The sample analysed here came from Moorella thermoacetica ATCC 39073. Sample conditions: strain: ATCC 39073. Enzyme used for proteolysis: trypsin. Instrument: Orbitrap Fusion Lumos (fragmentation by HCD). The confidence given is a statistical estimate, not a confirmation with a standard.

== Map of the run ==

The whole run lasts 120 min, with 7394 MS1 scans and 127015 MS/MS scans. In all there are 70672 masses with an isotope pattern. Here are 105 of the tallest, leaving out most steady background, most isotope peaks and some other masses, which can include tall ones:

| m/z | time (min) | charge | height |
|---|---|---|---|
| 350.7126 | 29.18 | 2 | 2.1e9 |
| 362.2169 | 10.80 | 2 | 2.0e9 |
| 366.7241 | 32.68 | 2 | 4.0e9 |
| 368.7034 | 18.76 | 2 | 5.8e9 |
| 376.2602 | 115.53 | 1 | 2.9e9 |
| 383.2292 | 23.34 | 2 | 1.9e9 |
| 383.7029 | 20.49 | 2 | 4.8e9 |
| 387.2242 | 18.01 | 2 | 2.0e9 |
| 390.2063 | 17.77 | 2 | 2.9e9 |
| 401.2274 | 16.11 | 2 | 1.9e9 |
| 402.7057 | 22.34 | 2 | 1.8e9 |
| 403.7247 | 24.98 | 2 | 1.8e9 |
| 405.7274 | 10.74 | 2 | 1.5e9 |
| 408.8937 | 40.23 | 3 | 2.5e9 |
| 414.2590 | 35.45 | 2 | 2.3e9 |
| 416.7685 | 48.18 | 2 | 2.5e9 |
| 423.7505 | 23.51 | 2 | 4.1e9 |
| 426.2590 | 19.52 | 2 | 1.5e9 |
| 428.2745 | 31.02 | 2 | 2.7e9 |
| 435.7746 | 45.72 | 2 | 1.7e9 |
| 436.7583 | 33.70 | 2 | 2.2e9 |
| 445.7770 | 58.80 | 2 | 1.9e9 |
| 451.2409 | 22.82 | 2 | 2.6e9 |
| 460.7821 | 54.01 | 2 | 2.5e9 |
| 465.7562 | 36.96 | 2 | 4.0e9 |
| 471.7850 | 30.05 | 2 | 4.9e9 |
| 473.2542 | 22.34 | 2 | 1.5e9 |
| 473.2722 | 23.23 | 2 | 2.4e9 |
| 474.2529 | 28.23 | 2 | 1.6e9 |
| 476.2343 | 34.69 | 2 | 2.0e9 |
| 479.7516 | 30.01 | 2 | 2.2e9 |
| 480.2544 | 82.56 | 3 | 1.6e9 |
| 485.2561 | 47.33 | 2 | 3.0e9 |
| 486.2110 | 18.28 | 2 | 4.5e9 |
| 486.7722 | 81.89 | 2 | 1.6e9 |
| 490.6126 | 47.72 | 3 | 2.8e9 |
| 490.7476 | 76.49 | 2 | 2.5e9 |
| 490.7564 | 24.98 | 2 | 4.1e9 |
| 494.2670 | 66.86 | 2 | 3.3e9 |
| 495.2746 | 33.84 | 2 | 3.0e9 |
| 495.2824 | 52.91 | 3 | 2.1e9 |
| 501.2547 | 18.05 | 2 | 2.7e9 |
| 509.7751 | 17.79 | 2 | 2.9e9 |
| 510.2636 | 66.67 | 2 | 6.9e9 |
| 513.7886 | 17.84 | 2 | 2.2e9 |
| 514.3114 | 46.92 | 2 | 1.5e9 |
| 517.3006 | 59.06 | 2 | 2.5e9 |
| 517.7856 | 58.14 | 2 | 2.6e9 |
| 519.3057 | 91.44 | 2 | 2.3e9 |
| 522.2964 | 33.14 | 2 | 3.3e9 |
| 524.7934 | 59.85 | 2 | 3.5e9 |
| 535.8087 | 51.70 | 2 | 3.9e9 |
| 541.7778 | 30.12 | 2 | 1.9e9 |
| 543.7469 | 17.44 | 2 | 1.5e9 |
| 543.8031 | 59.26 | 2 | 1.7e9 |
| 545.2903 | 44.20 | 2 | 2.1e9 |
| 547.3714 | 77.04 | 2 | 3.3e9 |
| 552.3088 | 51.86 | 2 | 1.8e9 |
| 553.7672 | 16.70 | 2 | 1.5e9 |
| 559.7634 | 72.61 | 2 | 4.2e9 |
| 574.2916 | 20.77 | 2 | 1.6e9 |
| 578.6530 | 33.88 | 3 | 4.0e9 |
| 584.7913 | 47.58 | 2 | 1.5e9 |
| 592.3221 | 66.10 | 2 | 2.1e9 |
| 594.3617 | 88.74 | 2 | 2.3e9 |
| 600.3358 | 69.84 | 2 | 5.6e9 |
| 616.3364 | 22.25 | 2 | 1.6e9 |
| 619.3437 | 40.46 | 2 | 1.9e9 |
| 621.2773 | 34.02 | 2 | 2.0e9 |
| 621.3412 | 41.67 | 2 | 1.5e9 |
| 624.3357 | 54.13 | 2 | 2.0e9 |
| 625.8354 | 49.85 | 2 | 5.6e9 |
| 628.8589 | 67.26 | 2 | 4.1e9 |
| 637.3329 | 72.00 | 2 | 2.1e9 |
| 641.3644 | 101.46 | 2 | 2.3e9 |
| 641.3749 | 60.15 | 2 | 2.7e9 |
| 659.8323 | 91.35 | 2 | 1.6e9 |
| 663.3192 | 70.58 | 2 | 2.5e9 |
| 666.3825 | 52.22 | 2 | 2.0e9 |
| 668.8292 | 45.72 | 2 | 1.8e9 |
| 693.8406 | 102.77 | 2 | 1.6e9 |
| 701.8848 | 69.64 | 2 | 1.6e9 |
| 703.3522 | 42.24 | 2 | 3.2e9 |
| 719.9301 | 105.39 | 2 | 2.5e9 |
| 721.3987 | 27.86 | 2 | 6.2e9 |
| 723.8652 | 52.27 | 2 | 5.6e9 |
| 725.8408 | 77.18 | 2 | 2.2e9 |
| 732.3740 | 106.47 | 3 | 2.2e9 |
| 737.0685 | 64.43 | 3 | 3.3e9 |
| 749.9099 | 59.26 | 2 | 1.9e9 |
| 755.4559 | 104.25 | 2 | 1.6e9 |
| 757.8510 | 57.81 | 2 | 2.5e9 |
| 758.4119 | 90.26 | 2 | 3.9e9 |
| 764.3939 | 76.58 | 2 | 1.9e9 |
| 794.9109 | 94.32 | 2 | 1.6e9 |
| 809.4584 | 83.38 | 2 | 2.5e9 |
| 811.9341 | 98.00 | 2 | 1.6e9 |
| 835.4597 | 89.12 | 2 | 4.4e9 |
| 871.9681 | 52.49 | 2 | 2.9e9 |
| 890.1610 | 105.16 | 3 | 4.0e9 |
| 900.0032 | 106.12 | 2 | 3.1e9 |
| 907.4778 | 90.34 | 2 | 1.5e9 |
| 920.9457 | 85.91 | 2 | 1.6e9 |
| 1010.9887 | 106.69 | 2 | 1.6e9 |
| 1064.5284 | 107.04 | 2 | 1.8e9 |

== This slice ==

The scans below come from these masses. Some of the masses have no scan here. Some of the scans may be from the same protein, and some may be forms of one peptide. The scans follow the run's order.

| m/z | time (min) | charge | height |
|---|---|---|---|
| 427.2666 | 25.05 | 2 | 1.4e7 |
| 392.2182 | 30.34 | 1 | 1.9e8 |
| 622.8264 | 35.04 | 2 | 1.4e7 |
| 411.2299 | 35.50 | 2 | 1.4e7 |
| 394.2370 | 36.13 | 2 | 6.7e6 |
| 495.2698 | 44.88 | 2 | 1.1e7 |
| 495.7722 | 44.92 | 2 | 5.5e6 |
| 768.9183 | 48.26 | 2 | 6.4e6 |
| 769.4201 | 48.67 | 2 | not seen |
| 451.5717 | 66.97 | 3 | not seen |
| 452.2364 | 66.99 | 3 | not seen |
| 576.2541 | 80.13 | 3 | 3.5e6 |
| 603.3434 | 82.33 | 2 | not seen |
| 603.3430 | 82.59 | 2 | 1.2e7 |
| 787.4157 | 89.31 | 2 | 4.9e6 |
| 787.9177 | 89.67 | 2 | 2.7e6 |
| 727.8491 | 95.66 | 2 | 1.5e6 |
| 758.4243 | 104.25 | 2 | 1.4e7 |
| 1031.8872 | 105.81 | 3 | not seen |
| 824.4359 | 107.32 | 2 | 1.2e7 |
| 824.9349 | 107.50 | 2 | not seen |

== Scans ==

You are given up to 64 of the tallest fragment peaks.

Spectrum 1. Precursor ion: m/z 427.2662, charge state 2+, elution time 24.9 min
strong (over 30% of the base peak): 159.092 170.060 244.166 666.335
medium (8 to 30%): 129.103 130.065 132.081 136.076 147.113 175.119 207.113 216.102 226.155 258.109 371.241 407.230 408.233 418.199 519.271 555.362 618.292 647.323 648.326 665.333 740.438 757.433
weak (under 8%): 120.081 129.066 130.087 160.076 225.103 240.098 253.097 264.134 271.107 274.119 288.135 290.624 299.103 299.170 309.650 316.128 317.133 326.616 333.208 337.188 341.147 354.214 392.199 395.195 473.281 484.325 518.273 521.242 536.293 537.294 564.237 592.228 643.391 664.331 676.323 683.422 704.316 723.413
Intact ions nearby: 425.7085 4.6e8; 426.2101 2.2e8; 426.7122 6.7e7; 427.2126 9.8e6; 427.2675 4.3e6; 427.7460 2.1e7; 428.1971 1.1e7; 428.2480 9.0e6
Call: LGQAIPVR
Confidence: probable
Fragment matches: y7 at 740.438, y3 at 371.241, y5 at 555.362, y1 at 175.119, y4 at 484.325, y3-NH3 at 354.214, b3 at 299.170, y6 at 683.422, y7-NH3 at 723.413

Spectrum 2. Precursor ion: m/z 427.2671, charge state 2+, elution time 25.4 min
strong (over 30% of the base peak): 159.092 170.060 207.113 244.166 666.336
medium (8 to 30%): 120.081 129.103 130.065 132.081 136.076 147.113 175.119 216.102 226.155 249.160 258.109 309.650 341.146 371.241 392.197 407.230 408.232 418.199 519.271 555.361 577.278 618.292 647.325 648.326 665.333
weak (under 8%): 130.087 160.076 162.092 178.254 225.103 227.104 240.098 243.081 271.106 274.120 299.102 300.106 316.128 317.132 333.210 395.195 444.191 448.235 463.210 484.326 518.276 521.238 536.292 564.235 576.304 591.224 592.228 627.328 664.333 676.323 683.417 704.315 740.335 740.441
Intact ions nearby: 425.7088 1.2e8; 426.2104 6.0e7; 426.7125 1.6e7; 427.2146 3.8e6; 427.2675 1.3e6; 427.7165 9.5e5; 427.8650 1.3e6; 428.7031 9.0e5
Same precursor as scan 1 and at about the same time. The peaks in common include that scan's y1, y3, y4, y5, y6 and y7.
Call: LGQAIPVR
Confidence: probable
Fragment matches: y1 at 175.119, y5 at 555.361, y3 at 371.241, y7 at 740.441, y4 at 484.326, y6 at 683.417

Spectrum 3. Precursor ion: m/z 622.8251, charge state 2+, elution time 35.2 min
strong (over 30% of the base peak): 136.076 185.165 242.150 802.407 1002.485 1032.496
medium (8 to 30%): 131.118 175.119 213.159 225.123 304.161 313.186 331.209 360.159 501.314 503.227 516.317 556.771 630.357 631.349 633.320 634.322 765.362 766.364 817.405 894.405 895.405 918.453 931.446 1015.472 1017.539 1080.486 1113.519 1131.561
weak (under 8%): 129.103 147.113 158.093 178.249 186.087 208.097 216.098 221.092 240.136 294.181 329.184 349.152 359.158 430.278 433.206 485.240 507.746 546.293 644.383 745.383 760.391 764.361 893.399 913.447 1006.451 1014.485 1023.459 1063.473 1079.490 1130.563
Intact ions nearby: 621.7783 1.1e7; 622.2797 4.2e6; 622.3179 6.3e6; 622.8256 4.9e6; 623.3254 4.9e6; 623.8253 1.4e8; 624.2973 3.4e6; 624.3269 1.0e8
Call: IVNTGEDELVR
Confidence: probable
Fragment matches: y9 at 1032.496, a2 at 185.165, y1 at 175.119, y7 at 817.405, y8 at 918.453, b2 at 213.159, y9-NH3 at 1015.472, y10 at 1131.561, y4 at 516.317, y6 at 760.391, y9-H2O at 1014.485, y9-H2O(2+) at 507.746, y1-NH3 at 158.093
Another precursor seems to contribute: IQAEGDEAVGVR (2+, m/z 622.32): b2 at 242.150, b3 at 313.186, y3 at 331.209, y4 at 430.278, y5 at 501.314, y6 at 630.357, y7 at 745.383, y8 at 802.407, y9 at 931.446, y10 at 1002.485

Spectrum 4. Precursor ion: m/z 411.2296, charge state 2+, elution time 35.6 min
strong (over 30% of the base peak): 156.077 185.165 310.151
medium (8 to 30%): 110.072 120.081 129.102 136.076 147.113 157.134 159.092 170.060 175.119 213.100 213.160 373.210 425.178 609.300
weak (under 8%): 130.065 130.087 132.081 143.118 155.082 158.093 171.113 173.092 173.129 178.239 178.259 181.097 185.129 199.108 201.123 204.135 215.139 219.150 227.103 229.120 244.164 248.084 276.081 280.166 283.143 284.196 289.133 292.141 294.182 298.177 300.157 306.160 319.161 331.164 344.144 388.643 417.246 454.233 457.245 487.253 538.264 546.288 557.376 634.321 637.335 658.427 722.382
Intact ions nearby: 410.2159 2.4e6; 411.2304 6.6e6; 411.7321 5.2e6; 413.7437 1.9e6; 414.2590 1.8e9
Call: unknown

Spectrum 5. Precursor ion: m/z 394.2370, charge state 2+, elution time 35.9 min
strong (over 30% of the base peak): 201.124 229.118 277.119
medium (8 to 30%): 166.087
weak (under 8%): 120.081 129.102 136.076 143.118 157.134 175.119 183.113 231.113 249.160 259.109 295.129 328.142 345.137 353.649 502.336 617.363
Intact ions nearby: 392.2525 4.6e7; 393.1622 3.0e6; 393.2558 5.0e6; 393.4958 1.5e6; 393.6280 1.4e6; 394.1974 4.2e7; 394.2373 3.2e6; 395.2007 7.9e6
Call: AVDITLR
Confidence: probable
Fragment matches: y5 at 617.363, a2 at 143.118, y1 at 175.119, y4 at 502.336

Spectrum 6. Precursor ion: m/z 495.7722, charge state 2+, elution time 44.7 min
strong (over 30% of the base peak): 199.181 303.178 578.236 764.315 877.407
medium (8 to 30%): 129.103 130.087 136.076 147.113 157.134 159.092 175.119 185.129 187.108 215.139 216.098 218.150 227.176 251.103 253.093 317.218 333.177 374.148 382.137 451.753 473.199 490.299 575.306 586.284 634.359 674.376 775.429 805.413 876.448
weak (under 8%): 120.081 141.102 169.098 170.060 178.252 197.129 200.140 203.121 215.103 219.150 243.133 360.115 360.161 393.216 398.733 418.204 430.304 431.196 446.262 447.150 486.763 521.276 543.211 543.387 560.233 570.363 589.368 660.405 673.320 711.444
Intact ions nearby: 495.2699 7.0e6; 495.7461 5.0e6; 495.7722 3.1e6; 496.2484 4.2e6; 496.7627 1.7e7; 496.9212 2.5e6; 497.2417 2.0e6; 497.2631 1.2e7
Call: IAMVEIADK as its M+1 isotope
Confidence: probable
Fragment matches: y7 at 805.413, y8 at 876.448, y1 at 147.113, y1-H2O at 129.103, a2 at 157.134, b2 at 185.129, y1-NH3 at 130.087, y6 at 674.376, y5 at 575.306, y3 at 333.177, y4 at 446.262, precursor-NH3(2+) at 486.763

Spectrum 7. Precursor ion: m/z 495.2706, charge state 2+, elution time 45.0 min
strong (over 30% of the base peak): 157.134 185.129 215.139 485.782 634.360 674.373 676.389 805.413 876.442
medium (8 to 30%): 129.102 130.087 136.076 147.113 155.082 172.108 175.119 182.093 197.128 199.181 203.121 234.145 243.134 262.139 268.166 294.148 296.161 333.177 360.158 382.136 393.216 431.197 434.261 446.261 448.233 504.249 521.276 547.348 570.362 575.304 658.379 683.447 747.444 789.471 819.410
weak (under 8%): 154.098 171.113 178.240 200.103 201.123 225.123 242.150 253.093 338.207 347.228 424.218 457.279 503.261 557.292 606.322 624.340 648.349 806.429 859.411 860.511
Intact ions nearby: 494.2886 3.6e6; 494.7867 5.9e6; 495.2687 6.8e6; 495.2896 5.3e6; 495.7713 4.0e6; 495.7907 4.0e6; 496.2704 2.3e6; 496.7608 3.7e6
Call: IAMVEIADK
Confidence: confident
Fragment matches: y8 at 876.442, y7 at 805.413, a2 at 157.134, y6 at 674.373, b2 at 185.129, y5 at 575.304, y1 at 147.113, y1-H2O at 129.102, y3 at 333.177, y4 at 446.261, int(MVE) at 360.158, y1-NH3 at 130.087, y2 at 262.139, int(AMVE) at 431.197, y5-H2O at 557.292
Another precursor seems to contribute: QAIELSLSK (2+, m/z 494.79): b2 at 200.103, y2 at 234.145, y3 at 347.228, y4 at 434.261, y5 at 547.348, y6 at 676.389, y7 at 789.471, y8 at 860.511

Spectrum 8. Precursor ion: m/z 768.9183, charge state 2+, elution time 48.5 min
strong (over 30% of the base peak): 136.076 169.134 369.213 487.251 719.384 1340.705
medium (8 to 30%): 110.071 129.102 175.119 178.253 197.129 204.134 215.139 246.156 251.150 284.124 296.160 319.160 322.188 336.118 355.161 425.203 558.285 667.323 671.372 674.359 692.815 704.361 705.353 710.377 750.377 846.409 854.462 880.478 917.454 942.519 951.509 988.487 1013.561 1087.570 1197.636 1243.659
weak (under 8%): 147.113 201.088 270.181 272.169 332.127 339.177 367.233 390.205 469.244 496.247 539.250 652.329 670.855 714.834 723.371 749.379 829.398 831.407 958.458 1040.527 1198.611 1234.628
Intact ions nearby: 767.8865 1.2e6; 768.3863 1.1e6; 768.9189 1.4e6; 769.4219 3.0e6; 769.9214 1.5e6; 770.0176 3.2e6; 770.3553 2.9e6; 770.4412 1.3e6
Call: VPPTEAGTILAPADGK
Confidence: confident
Fragment matches: y15(2+) at 719.384, y5 at 487.251, y14 at 1340.705, a2 at 169.134, y6 at 558.285, b2 at 197.129, y2 at 204.134, y10 at 942.519, int(TI) at 215.139, y7 at 671.372, int(PPTE) at 425.203, y3 at 319.160, y11 at 1013.561, y15-H2O(2+) at 710.377, y1-H2O at 129.102, int(PAD) at 284.124, y13 at 1243.659, int(APAD) at 355.161, int(PPT) at 296.160, y1 at 147.113, y5-H2O at 469.244, y14(2+) at 670.855, b7 at 652.329, int(EA) at 201.088

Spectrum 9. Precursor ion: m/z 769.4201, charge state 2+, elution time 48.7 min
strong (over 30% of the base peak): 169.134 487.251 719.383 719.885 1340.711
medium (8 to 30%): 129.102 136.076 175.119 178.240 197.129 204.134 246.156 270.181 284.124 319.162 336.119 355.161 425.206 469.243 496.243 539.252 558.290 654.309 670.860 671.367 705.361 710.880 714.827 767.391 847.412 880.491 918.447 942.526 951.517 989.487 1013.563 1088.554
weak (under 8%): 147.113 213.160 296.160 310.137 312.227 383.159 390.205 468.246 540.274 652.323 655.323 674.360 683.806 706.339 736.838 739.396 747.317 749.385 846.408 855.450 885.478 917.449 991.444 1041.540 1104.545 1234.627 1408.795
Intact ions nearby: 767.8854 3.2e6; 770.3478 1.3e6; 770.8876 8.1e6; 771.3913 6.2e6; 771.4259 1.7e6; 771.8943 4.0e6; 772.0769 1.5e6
Call: VPPTEAGTILAPADGK as its M+1 isotope
Confidence: confident
Fragment matches: y15(2+) M+1 at 719.885, y5 at 487.251, y15(2+) at 719.383, a2 at 169.134, y14 at 1340.711, y6 at 558.290, y7 at 671.367, y3 at 319.162, y2 at 204.134, b2 at 197.129, y5-H2O at 469.243, int(PPTE) at 425.206, int(PPTEA) at 496.243, y1-H2O at 129.102, y15-NH3(2+) at 710.880, y10 at 942.526, int(PAD) at 284.124, y11 at 1013.563, int(APAD) at 355.161, y14(2+) at 670.860, int(PPT) at 296.160, y1 at 147.113, b7 at 652.323, y6-H2O at 540.274

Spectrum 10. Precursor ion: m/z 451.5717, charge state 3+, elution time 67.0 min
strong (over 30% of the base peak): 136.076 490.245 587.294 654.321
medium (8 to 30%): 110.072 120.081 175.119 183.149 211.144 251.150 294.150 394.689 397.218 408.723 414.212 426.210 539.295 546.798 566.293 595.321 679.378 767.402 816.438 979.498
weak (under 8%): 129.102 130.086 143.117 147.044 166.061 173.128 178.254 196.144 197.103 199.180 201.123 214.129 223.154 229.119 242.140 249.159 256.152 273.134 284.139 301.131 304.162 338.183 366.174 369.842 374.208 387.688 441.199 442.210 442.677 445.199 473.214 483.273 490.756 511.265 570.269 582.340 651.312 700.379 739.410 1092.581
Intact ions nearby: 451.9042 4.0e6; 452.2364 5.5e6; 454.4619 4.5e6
Call: YPLYHIDLYR
Confidence: confident
Fragment matches: imm Y at 136.076, y5 at 679.378, y1 at 175.119, y6(2+) at 408.723, y4 at 566.293, y6 at 816.438, y7 at 979.498, imm H at 110.072, y9(3+) at 397.218, y9(2+) at 595.321, int(LYH) at 414.212, y8(2+) at 546.798, int(PLYH) at 511.265, y2 at 338.183, b3 at 374.208, y8 at 1092.581

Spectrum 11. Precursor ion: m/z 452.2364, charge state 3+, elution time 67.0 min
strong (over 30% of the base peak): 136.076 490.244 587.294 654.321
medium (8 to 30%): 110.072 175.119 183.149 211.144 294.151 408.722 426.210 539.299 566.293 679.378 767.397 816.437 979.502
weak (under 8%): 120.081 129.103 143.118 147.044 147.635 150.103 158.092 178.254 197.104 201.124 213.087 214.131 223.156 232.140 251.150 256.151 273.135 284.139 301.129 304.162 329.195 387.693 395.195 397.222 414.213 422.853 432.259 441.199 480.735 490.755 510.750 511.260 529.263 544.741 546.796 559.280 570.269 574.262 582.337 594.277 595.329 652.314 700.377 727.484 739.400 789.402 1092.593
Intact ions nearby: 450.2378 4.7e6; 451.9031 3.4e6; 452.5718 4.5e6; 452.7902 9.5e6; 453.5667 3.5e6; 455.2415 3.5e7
Call: YPLYHIDLYR as its M+2 isotope
Confidence: probable
Fragment matches: imm Y at 136.076, y1 at 175.119, y5 at 679.378, y4 at 566.293, y6(2+) at 408.722, y6 at 816.437, y7 at 979.502, imm H at 110.072, y8(2+) at 546.796, int(LYH) at 414.213, y1-NH3 at 158.092, y8 at 1092.593

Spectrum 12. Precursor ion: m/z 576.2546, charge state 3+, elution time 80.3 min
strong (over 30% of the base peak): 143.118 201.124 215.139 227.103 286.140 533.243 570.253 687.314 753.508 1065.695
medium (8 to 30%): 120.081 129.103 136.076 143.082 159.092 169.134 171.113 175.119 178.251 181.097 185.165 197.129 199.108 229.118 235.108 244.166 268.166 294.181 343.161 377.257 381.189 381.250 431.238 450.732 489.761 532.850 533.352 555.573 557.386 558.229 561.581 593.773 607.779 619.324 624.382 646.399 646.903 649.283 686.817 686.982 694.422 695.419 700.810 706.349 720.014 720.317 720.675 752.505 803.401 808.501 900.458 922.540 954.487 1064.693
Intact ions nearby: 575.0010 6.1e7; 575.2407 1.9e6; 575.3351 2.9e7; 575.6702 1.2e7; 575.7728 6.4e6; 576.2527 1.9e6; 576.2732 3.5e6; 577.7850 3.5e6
Call: not identified

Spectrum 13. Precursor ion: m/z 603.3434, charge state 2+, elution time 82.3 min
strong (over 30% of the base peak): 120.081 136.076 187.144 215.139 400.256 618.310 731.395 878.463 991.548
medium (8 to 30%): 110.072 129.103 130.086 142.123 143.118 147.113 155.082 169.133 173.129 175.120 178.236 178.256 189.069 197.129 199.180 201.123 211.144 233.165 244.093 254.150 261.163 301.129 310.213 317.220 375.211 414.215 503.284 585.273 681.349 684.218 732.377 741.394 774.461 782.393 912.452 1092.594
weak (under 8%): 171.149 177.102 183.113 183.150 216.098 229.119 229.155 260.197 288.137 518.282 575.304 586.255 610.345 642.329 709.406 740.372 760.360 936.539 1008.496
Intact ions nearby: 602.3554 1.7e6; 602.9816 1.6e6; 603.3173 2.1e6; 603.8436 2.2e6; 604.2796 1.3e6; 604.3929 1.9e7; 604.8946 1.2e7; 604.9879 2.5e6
Call: LTIFLDGEGIK
Confidence: confident
Fragment matches: y8 at 878.463, y7 at 731.395, y9 at 991.548, a2 at 187.144, b2 at 215.139, y6 at 618.310, imm F at 120.081, y5 at 503.284, b2-H2O at 197.129, b3-H2O at 310.213, y1 at 147.113, y1-H2O at 129.103, y10 at 1092.594, y3 at 317.220, y1-NH3 at 130.086, int(LD-CO) at 201.123, int(GEG) at 244.093, y2 at 260.197, int(LD) at 229.119
Another precursor seems to contribute: YHLIDVGNITYEELK (3+, m/z 602.98): b2 at 301.129, b3 at 414.215, y4 at 518.282, b5 at 642.329, y5 at 681.349, b6 at 741.394, y6 at 782.393

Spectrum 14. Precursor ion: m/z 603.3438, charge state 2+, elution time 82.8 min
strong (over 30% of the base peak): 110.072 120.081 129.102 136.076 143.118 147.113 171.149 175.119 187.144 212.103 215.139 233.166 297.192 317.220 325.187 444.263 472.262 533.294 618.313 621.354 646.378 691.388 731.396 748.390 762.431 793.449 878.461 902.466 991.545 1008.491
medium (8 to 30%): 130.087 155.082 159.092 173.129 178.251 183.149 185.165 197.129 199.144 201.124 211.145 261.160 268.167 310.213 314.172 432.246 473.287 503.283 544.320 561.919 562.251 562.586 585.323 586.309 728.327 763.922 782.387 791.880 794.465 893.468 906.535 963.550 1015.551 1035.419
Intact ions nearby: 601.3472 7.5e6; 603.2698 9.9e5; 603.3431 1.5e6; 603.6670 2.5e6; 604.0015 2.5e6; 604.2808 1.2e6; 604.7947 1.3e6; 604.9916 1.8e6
The same precursor as scan 13. Recurring here: scan 13's b2, y1, y3, y5, y6, y7, y8 and y9.
Call: LTIFLDGEGIK
Confidence: confident
Fragment matches: imm F at 120.081, y8 at 878.461, y7 at 731.396, y1-H2O at 129.102, b2 at 215.139, y3 at 317.220, a2 at 187.144, y6 at 618.313, y9 at 991.545, y1 at 147.113, b3-H2O at 310.213, b2-H2O at 197.129, y5 at 503.283, y1-NH3 at 130.087

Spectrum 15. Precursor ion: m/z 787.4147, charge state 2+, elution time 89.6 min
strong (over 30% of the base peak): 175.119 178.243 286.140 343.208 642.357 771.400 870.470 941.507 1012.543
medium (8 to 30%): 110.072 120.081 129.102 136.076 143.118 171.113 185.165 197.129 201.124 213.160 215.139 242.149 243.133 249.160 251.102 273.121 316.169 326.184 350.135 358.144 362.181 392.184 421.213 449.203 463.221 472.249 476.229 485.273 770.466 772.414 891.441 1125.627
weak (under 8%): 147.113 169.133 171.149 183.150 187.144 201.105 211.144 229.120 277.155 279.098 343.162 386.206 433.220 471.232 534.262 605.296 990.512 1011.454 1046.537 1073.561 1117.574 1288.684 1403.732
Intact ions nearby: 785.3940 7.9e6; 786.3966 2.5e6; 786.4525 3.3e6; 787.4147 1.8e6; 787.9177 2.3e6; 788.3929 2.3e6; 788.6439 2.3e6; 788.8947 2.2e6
Call: VADYIAAVEGLEPAR
Confidence: confident
Fragment matches: y10 at 1012.543, y9 at 941.507, b3 at 286.140, y7 at 771.400, y6 at 642.357, y1 at 175.119, y3 at 343.208, y8 at 870.470, imm Y at 136.076, y11 at 1125.627, int(ADY) at 350.135, int(YI-CO) at 249.160, b2 at 171.113, int(DY-CO) at 251.102, y3-NH3 at 326.184, b4 at 449.203, y4 at 472.249, a2 at 143.118, int(ADYI) at 463.221, int(LE) at 243.133, int(DYI) at 392.184, int(LE-CO) at 215.139, int(AAV) at 242.149, int(VE-CO) at 201.124, int(YI) at 277.155, int(VE) at 229.120, y12 at 1288.684, int(DY) at 279.098, y7(2+) at 386.206

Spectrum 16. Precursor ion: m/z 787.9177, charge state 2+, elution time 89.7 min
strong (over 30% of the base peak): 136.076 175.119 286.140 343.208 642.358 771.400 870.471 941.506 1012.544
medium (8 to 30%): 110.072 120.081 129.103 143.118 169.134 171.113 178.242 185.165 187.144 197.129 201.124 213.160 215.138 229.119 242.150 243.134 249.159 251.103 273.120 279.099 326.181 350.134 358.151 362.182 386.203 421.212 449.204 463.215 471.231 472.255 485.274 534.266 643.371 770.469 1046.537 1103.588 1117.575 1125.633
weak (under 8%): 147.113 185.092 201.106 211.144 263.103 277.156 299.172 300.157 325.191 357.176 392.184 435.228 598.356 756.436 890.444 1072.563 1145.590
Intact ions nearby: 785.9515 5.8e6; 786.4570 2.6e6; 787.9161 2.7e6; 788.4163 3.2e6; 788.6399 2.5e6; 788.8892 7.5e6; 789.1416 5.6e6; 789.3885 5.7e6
Call: VADYIAAVEGLEPAR as its M+1 isotope
Confidence: confident
Fragment matches: y10 at 1012.544, y9 at 941.506, b3 at 286.140, y6 at 642.358, y1 at 175.119, y8 at 870.471, y7 at 771.400, y3 at 343.208, imm Y at 136.076, y11 at 1125.633, a4 at 421.212, b2 at 171.113, int(ADY) at 350.134, y3-NH3 at 326.181, b4 at 449.204, y7(2+) at 386.203, a2 at 143.118, int(YI-CO) at 249.159, y4 at 472.255, int(LE-CO) at 215.138, int(DY-CO) at 251.103, int(DY) at 279.099, int(AAV) at 242.150, int(VE) at 229.119, int(VE-CO) at 201.124, int(LE) at 243.134, int(DYI) at 392.184, int(AVEG) at 357.176, int(AVE) at 300.157, int(YI) at 277.156

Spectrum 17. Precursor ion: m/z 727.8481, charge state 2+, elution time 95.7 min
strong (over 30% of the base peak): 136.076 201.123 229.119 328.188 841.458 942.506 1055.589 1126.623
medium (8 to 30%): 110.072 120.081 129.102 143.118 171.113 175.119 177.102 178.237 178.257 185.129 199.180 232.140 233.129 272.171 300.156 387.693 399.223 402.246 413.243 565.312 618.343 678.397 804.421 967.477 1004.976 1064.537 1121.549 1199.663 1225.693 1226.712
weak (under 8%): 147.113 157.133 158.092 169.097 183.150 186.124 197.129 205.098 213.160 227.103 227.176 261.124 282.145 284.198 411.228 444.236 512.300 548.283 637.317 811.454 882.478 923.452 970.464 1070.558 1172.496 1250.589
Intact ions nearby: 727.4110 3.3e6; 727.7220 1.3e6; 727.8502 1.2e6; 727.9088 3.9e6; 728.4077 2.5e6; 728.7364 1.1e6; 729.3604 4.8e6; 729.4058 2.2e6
Call: GFEGPYWQMLAR
Confidence: confident
Fragment matches: imm Y at 136.076, y1 at 175.119, y6 at 804.421, y9 at 1121.549, a2 at 177.102, imm F at 120.081, y8 at 1064.537, y7 at 967.477, y5 at 618.343, y1-NH3 at 158.092, y10 at 1250.589, b2 at 205.098

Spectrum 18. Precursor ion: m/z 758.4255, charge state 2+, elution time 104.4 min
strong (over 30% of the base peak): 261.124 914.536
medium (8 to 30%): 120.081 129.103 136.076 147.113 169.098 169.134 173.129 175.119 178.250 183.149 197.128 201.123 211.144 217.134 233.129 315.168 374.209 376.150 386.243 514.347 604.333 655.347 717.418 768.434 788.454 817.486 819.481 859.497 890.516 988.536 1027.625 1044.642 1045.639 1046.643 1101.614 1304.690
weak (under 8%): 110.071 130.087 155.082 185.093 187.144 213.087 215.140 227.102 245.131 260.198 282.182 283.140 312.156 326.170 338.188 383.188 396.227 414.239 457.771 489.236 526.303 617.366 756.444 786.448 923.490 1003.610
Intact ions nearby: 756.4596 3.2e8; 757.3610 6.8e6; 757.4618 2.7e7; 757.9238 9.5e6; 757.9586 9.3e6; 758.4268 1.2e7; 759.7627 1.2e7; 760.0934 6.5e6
Call: LDPYLPPAFLEIK
Confidence: confident
Fragment matches: y8 at 914.536, imm Y at 136.076, imm F at 120.081, int(PPAFLE) at 655.347, int(PYL) at 374.209, y9 at 1027.625, a2 at 201.123, y7 at 817.486, y1-H2O at 129.103, y1 at 147.113, int(DPY) at 376.150, y2 at 260.198, int(PPAFL) at 526.303, y8(2+) at 457.771, b4 at 489.236, b3 at 326.170, y1-NH3 at 130.087

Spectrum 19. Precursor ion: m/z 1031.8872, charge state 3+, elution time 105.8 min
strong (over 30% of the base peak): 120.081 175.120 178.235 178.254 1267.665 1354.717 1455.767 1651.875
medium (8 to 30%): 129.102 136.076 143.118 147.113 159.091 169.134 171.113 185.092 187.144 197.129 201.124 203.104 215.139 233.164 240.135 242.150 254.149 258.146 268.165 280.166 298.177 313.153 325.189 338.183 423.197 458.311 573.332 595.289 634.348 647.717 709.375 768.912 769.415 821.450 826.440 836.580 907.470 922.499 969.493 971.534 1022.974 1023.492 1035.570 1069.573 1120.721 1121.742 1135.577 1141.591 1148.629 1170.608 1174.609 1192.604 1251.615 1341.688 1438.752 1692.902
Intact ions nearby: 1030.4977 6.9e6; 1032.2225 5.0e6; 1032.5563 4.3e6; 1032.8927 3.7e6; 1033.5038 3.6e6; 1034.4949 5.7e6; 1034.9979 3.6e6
Call: TTLTQGLAQGLGVTTPVTSPTFTLIQEYR
Confidence: probable
Fragment matches: y10 at 1267.665, y14 at 1651.875, y1 at 175.120, y12 at 1455.767, imm F at 120.081, y11 at 1354.717, imm Y at 136.076, b3-H2O at 298.177, y7 at 922.499, int(GVT) at 258.146, y14(2+) at 826.440, int(GLA) at 242.150, y2 at 338.183, b2 at 203.104, y8 at 1069.573, y12-NH3 at 1438.752, y4 at 595.289, b2-H2O at 185.092, y9 at 1170.608, y6 at 821.450, y10(2+) at 634.348, int(GVT-H2O) at 240.135, b10 at 971.534, b8-NH3 at 769.415, y13-H2O(2+) at 768.912

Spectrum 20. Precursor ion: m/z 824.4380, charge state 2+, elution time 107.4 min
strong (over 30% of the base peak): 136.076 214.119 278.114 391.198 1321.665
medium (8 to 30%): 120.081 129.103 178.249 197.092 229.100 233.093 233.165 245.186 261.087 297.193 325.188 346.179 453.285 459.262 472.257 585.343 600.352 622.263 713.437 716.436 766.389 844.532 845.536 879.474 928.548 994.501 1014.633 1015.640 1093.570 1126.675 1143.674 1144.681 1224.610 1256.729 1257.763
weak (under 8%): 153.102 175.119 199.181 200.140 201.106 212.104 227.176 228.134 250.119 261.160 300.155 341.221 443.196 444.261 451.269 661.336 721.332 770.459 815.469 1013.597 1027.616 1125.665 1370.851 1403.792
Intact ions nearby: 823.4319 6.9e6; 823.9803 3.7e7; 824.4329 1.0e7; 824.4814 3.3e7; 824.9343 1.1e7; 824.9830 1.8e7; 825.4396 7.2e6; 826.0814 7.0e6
Call: VNLPMVDLWEYIR
Confidence: probable
Fragment matches: y10 at 1321.665, b2 at 214.119, imm Y at 136.076, int(NLP) at 325.188, y8 at 1093.570, y7 at 994.501, y6 at 879.474, y9 at 1224.610, y5 at 766.389, b2-NH3 at 197.092, y1 at 175.119, int(PMVD) at 443.196, y3 at 451.269, y10(2+) at 661.336

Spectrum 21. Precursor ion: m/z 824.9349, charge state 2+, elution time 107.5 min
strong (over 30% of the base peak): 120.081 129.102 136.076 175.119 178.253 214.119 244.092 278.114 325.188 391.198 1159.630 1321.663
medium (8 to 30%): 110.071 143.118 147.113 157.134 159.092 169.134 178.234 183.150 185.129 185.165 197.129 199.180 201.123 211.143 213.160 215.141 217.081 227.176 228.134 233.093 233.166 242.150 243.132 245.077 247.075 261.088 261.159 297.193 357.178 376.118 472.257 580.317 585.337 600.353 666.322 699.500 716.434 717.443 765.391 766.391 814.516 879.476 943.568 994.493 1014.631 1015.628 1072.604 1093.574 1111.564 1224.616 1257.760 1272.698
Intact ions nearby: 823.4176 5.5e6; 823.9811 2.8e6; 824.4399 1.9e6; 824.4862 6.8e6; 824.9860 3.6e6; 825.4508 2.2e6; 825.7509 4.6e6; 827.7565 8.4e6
Call: VNLPMVDLWEYIR as its M+1 isotope
Confidence: confident
Fragment matches: imm Y at 136.076, y10 at 1321.663, int(NLP) at 325.188, b2 at 214.119, y1 at 175.119, y6 at 879.476, imm W at 159.092, y7 at 994.493, y8 at 1093.574, y5 at 766.391, y4 at 580.317, y9 at 1224.616

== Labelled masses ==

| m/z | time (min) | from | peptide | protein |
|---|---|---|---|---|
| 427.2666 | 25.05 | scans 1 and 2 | LGQAIPVR | Phosphatidylserine decarboxylase-related protein (Q2RLA3) |
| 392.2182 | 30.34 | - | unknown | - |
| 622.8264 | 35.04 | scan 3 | IVNTGEDELVR | Flagellin N-methylase (Q2RIZ9) |
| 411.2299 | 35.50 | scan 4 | unknown | - |
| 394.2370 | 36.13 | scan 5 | AVDITLR | Flagellin N-methylase (Q2RIZ9) |
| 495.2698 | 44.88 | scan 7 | IAMVEIADK | Phosphatidylserine decarboxylase-related protein (Q2RLA3) |
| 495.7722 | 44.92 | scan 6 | IAMVEIADK as its M+1 isotope | Phosphatidylserine decarboxylase-related protein (Q2RLA3) |
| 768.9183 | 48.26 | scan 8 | VPPTEAGTILAPADGK | Phosphatidylserine decarboxylase-related protein (Q2RLA3) |
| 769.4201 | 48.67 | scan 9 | VPPTEAGTILAPADGK as its M+1 isotope | Phosphatidylserine decarboxylase-related protein (Q2RLA3) |
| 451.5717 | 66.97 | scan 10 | YPLYHIDLYR | tRNA threonylcarbamoyladenosine biosynthesis protein TsaE (Q2RGJ0) |
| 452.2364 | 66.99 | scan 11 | YPLYHIDLYR as its M+2 isotope | tRNA threonylcarbamoyladenosine biosynthesis protein TsaE (Q2RGJ0) |
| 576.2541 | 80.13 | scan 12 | unknown | - |
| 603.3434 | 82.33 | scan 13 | LTIFLDGEGIK | Phosphatidylserine decarboxylase-related protein (Q2RLA3) |
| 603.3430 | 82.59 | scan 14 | LTIFLDGEGIK | Phosphatidylserine decarboxylase-related protein (Q2RLA3) |
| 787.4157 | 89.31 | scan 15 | VADYIAAVEGLEPAR | Flagellin N-methylase (Q2RIZ9) |
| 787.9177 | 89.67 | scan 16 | VADYIAAVEGLEPAR as its M+1 isotope | Flagellin N-methylase (Q2RIZ9) |
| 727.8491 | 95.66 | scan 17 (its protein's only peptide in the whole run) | GFEGPYWQMLAR | DNA polymerase, beta-like region (Q2RG33) (rests on one peptide) |
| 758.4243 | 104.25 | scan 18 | LDPYLPPAFLEIK | tRNA threonylcarbamoyladenosine biosynthesis protein TsaE (Q2RGJ0) |
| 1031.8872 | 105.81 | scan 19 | TTLTQGLAQGLGVTTPVTSPTFTLIQEYR | tRNA threonylcarbamoyladenosine biosynthesis protein TsaE (Q2RGJ0) |
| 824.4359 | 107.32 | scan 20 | VNLPMVDLWEYIR | Phosphatidylserine decarboxylase-related protein (Q2RLA3) |
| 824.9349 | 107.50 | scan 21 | VNLPMVDLWEYIR as its M+1 isotope | Phosphatidylserine decarboxylase-related protein (Q2RLA3) |

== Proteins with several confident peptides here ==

- Scans 1, 2, 6, 7, 8, 9, 13, 14, 20 and 21: 5 peptides of Phosphatidylserine decarboxylase-related protein (Moth_0455, Q2RLA3). These scans cover residues 50-65, 82-89, 134-146 and 168-187 of its 254 residues.
- Scans 3, 5, 15 and 16: 3 peptides of Flagellin N-methylase (Moth_1276, Q2RIZ9). These scans cover residues 33-47, 109-115 and 161-171 of its 223 residues.
- Scans 10, 11, 18 and 19: 3 peptides of tRNA threonylcarbamoyladenosine biosynthesis protein TsaE (Moth_2160, Q2RGJ0). These scans cover residues 39-67, 70-79 and 109-121 of its 155 residues.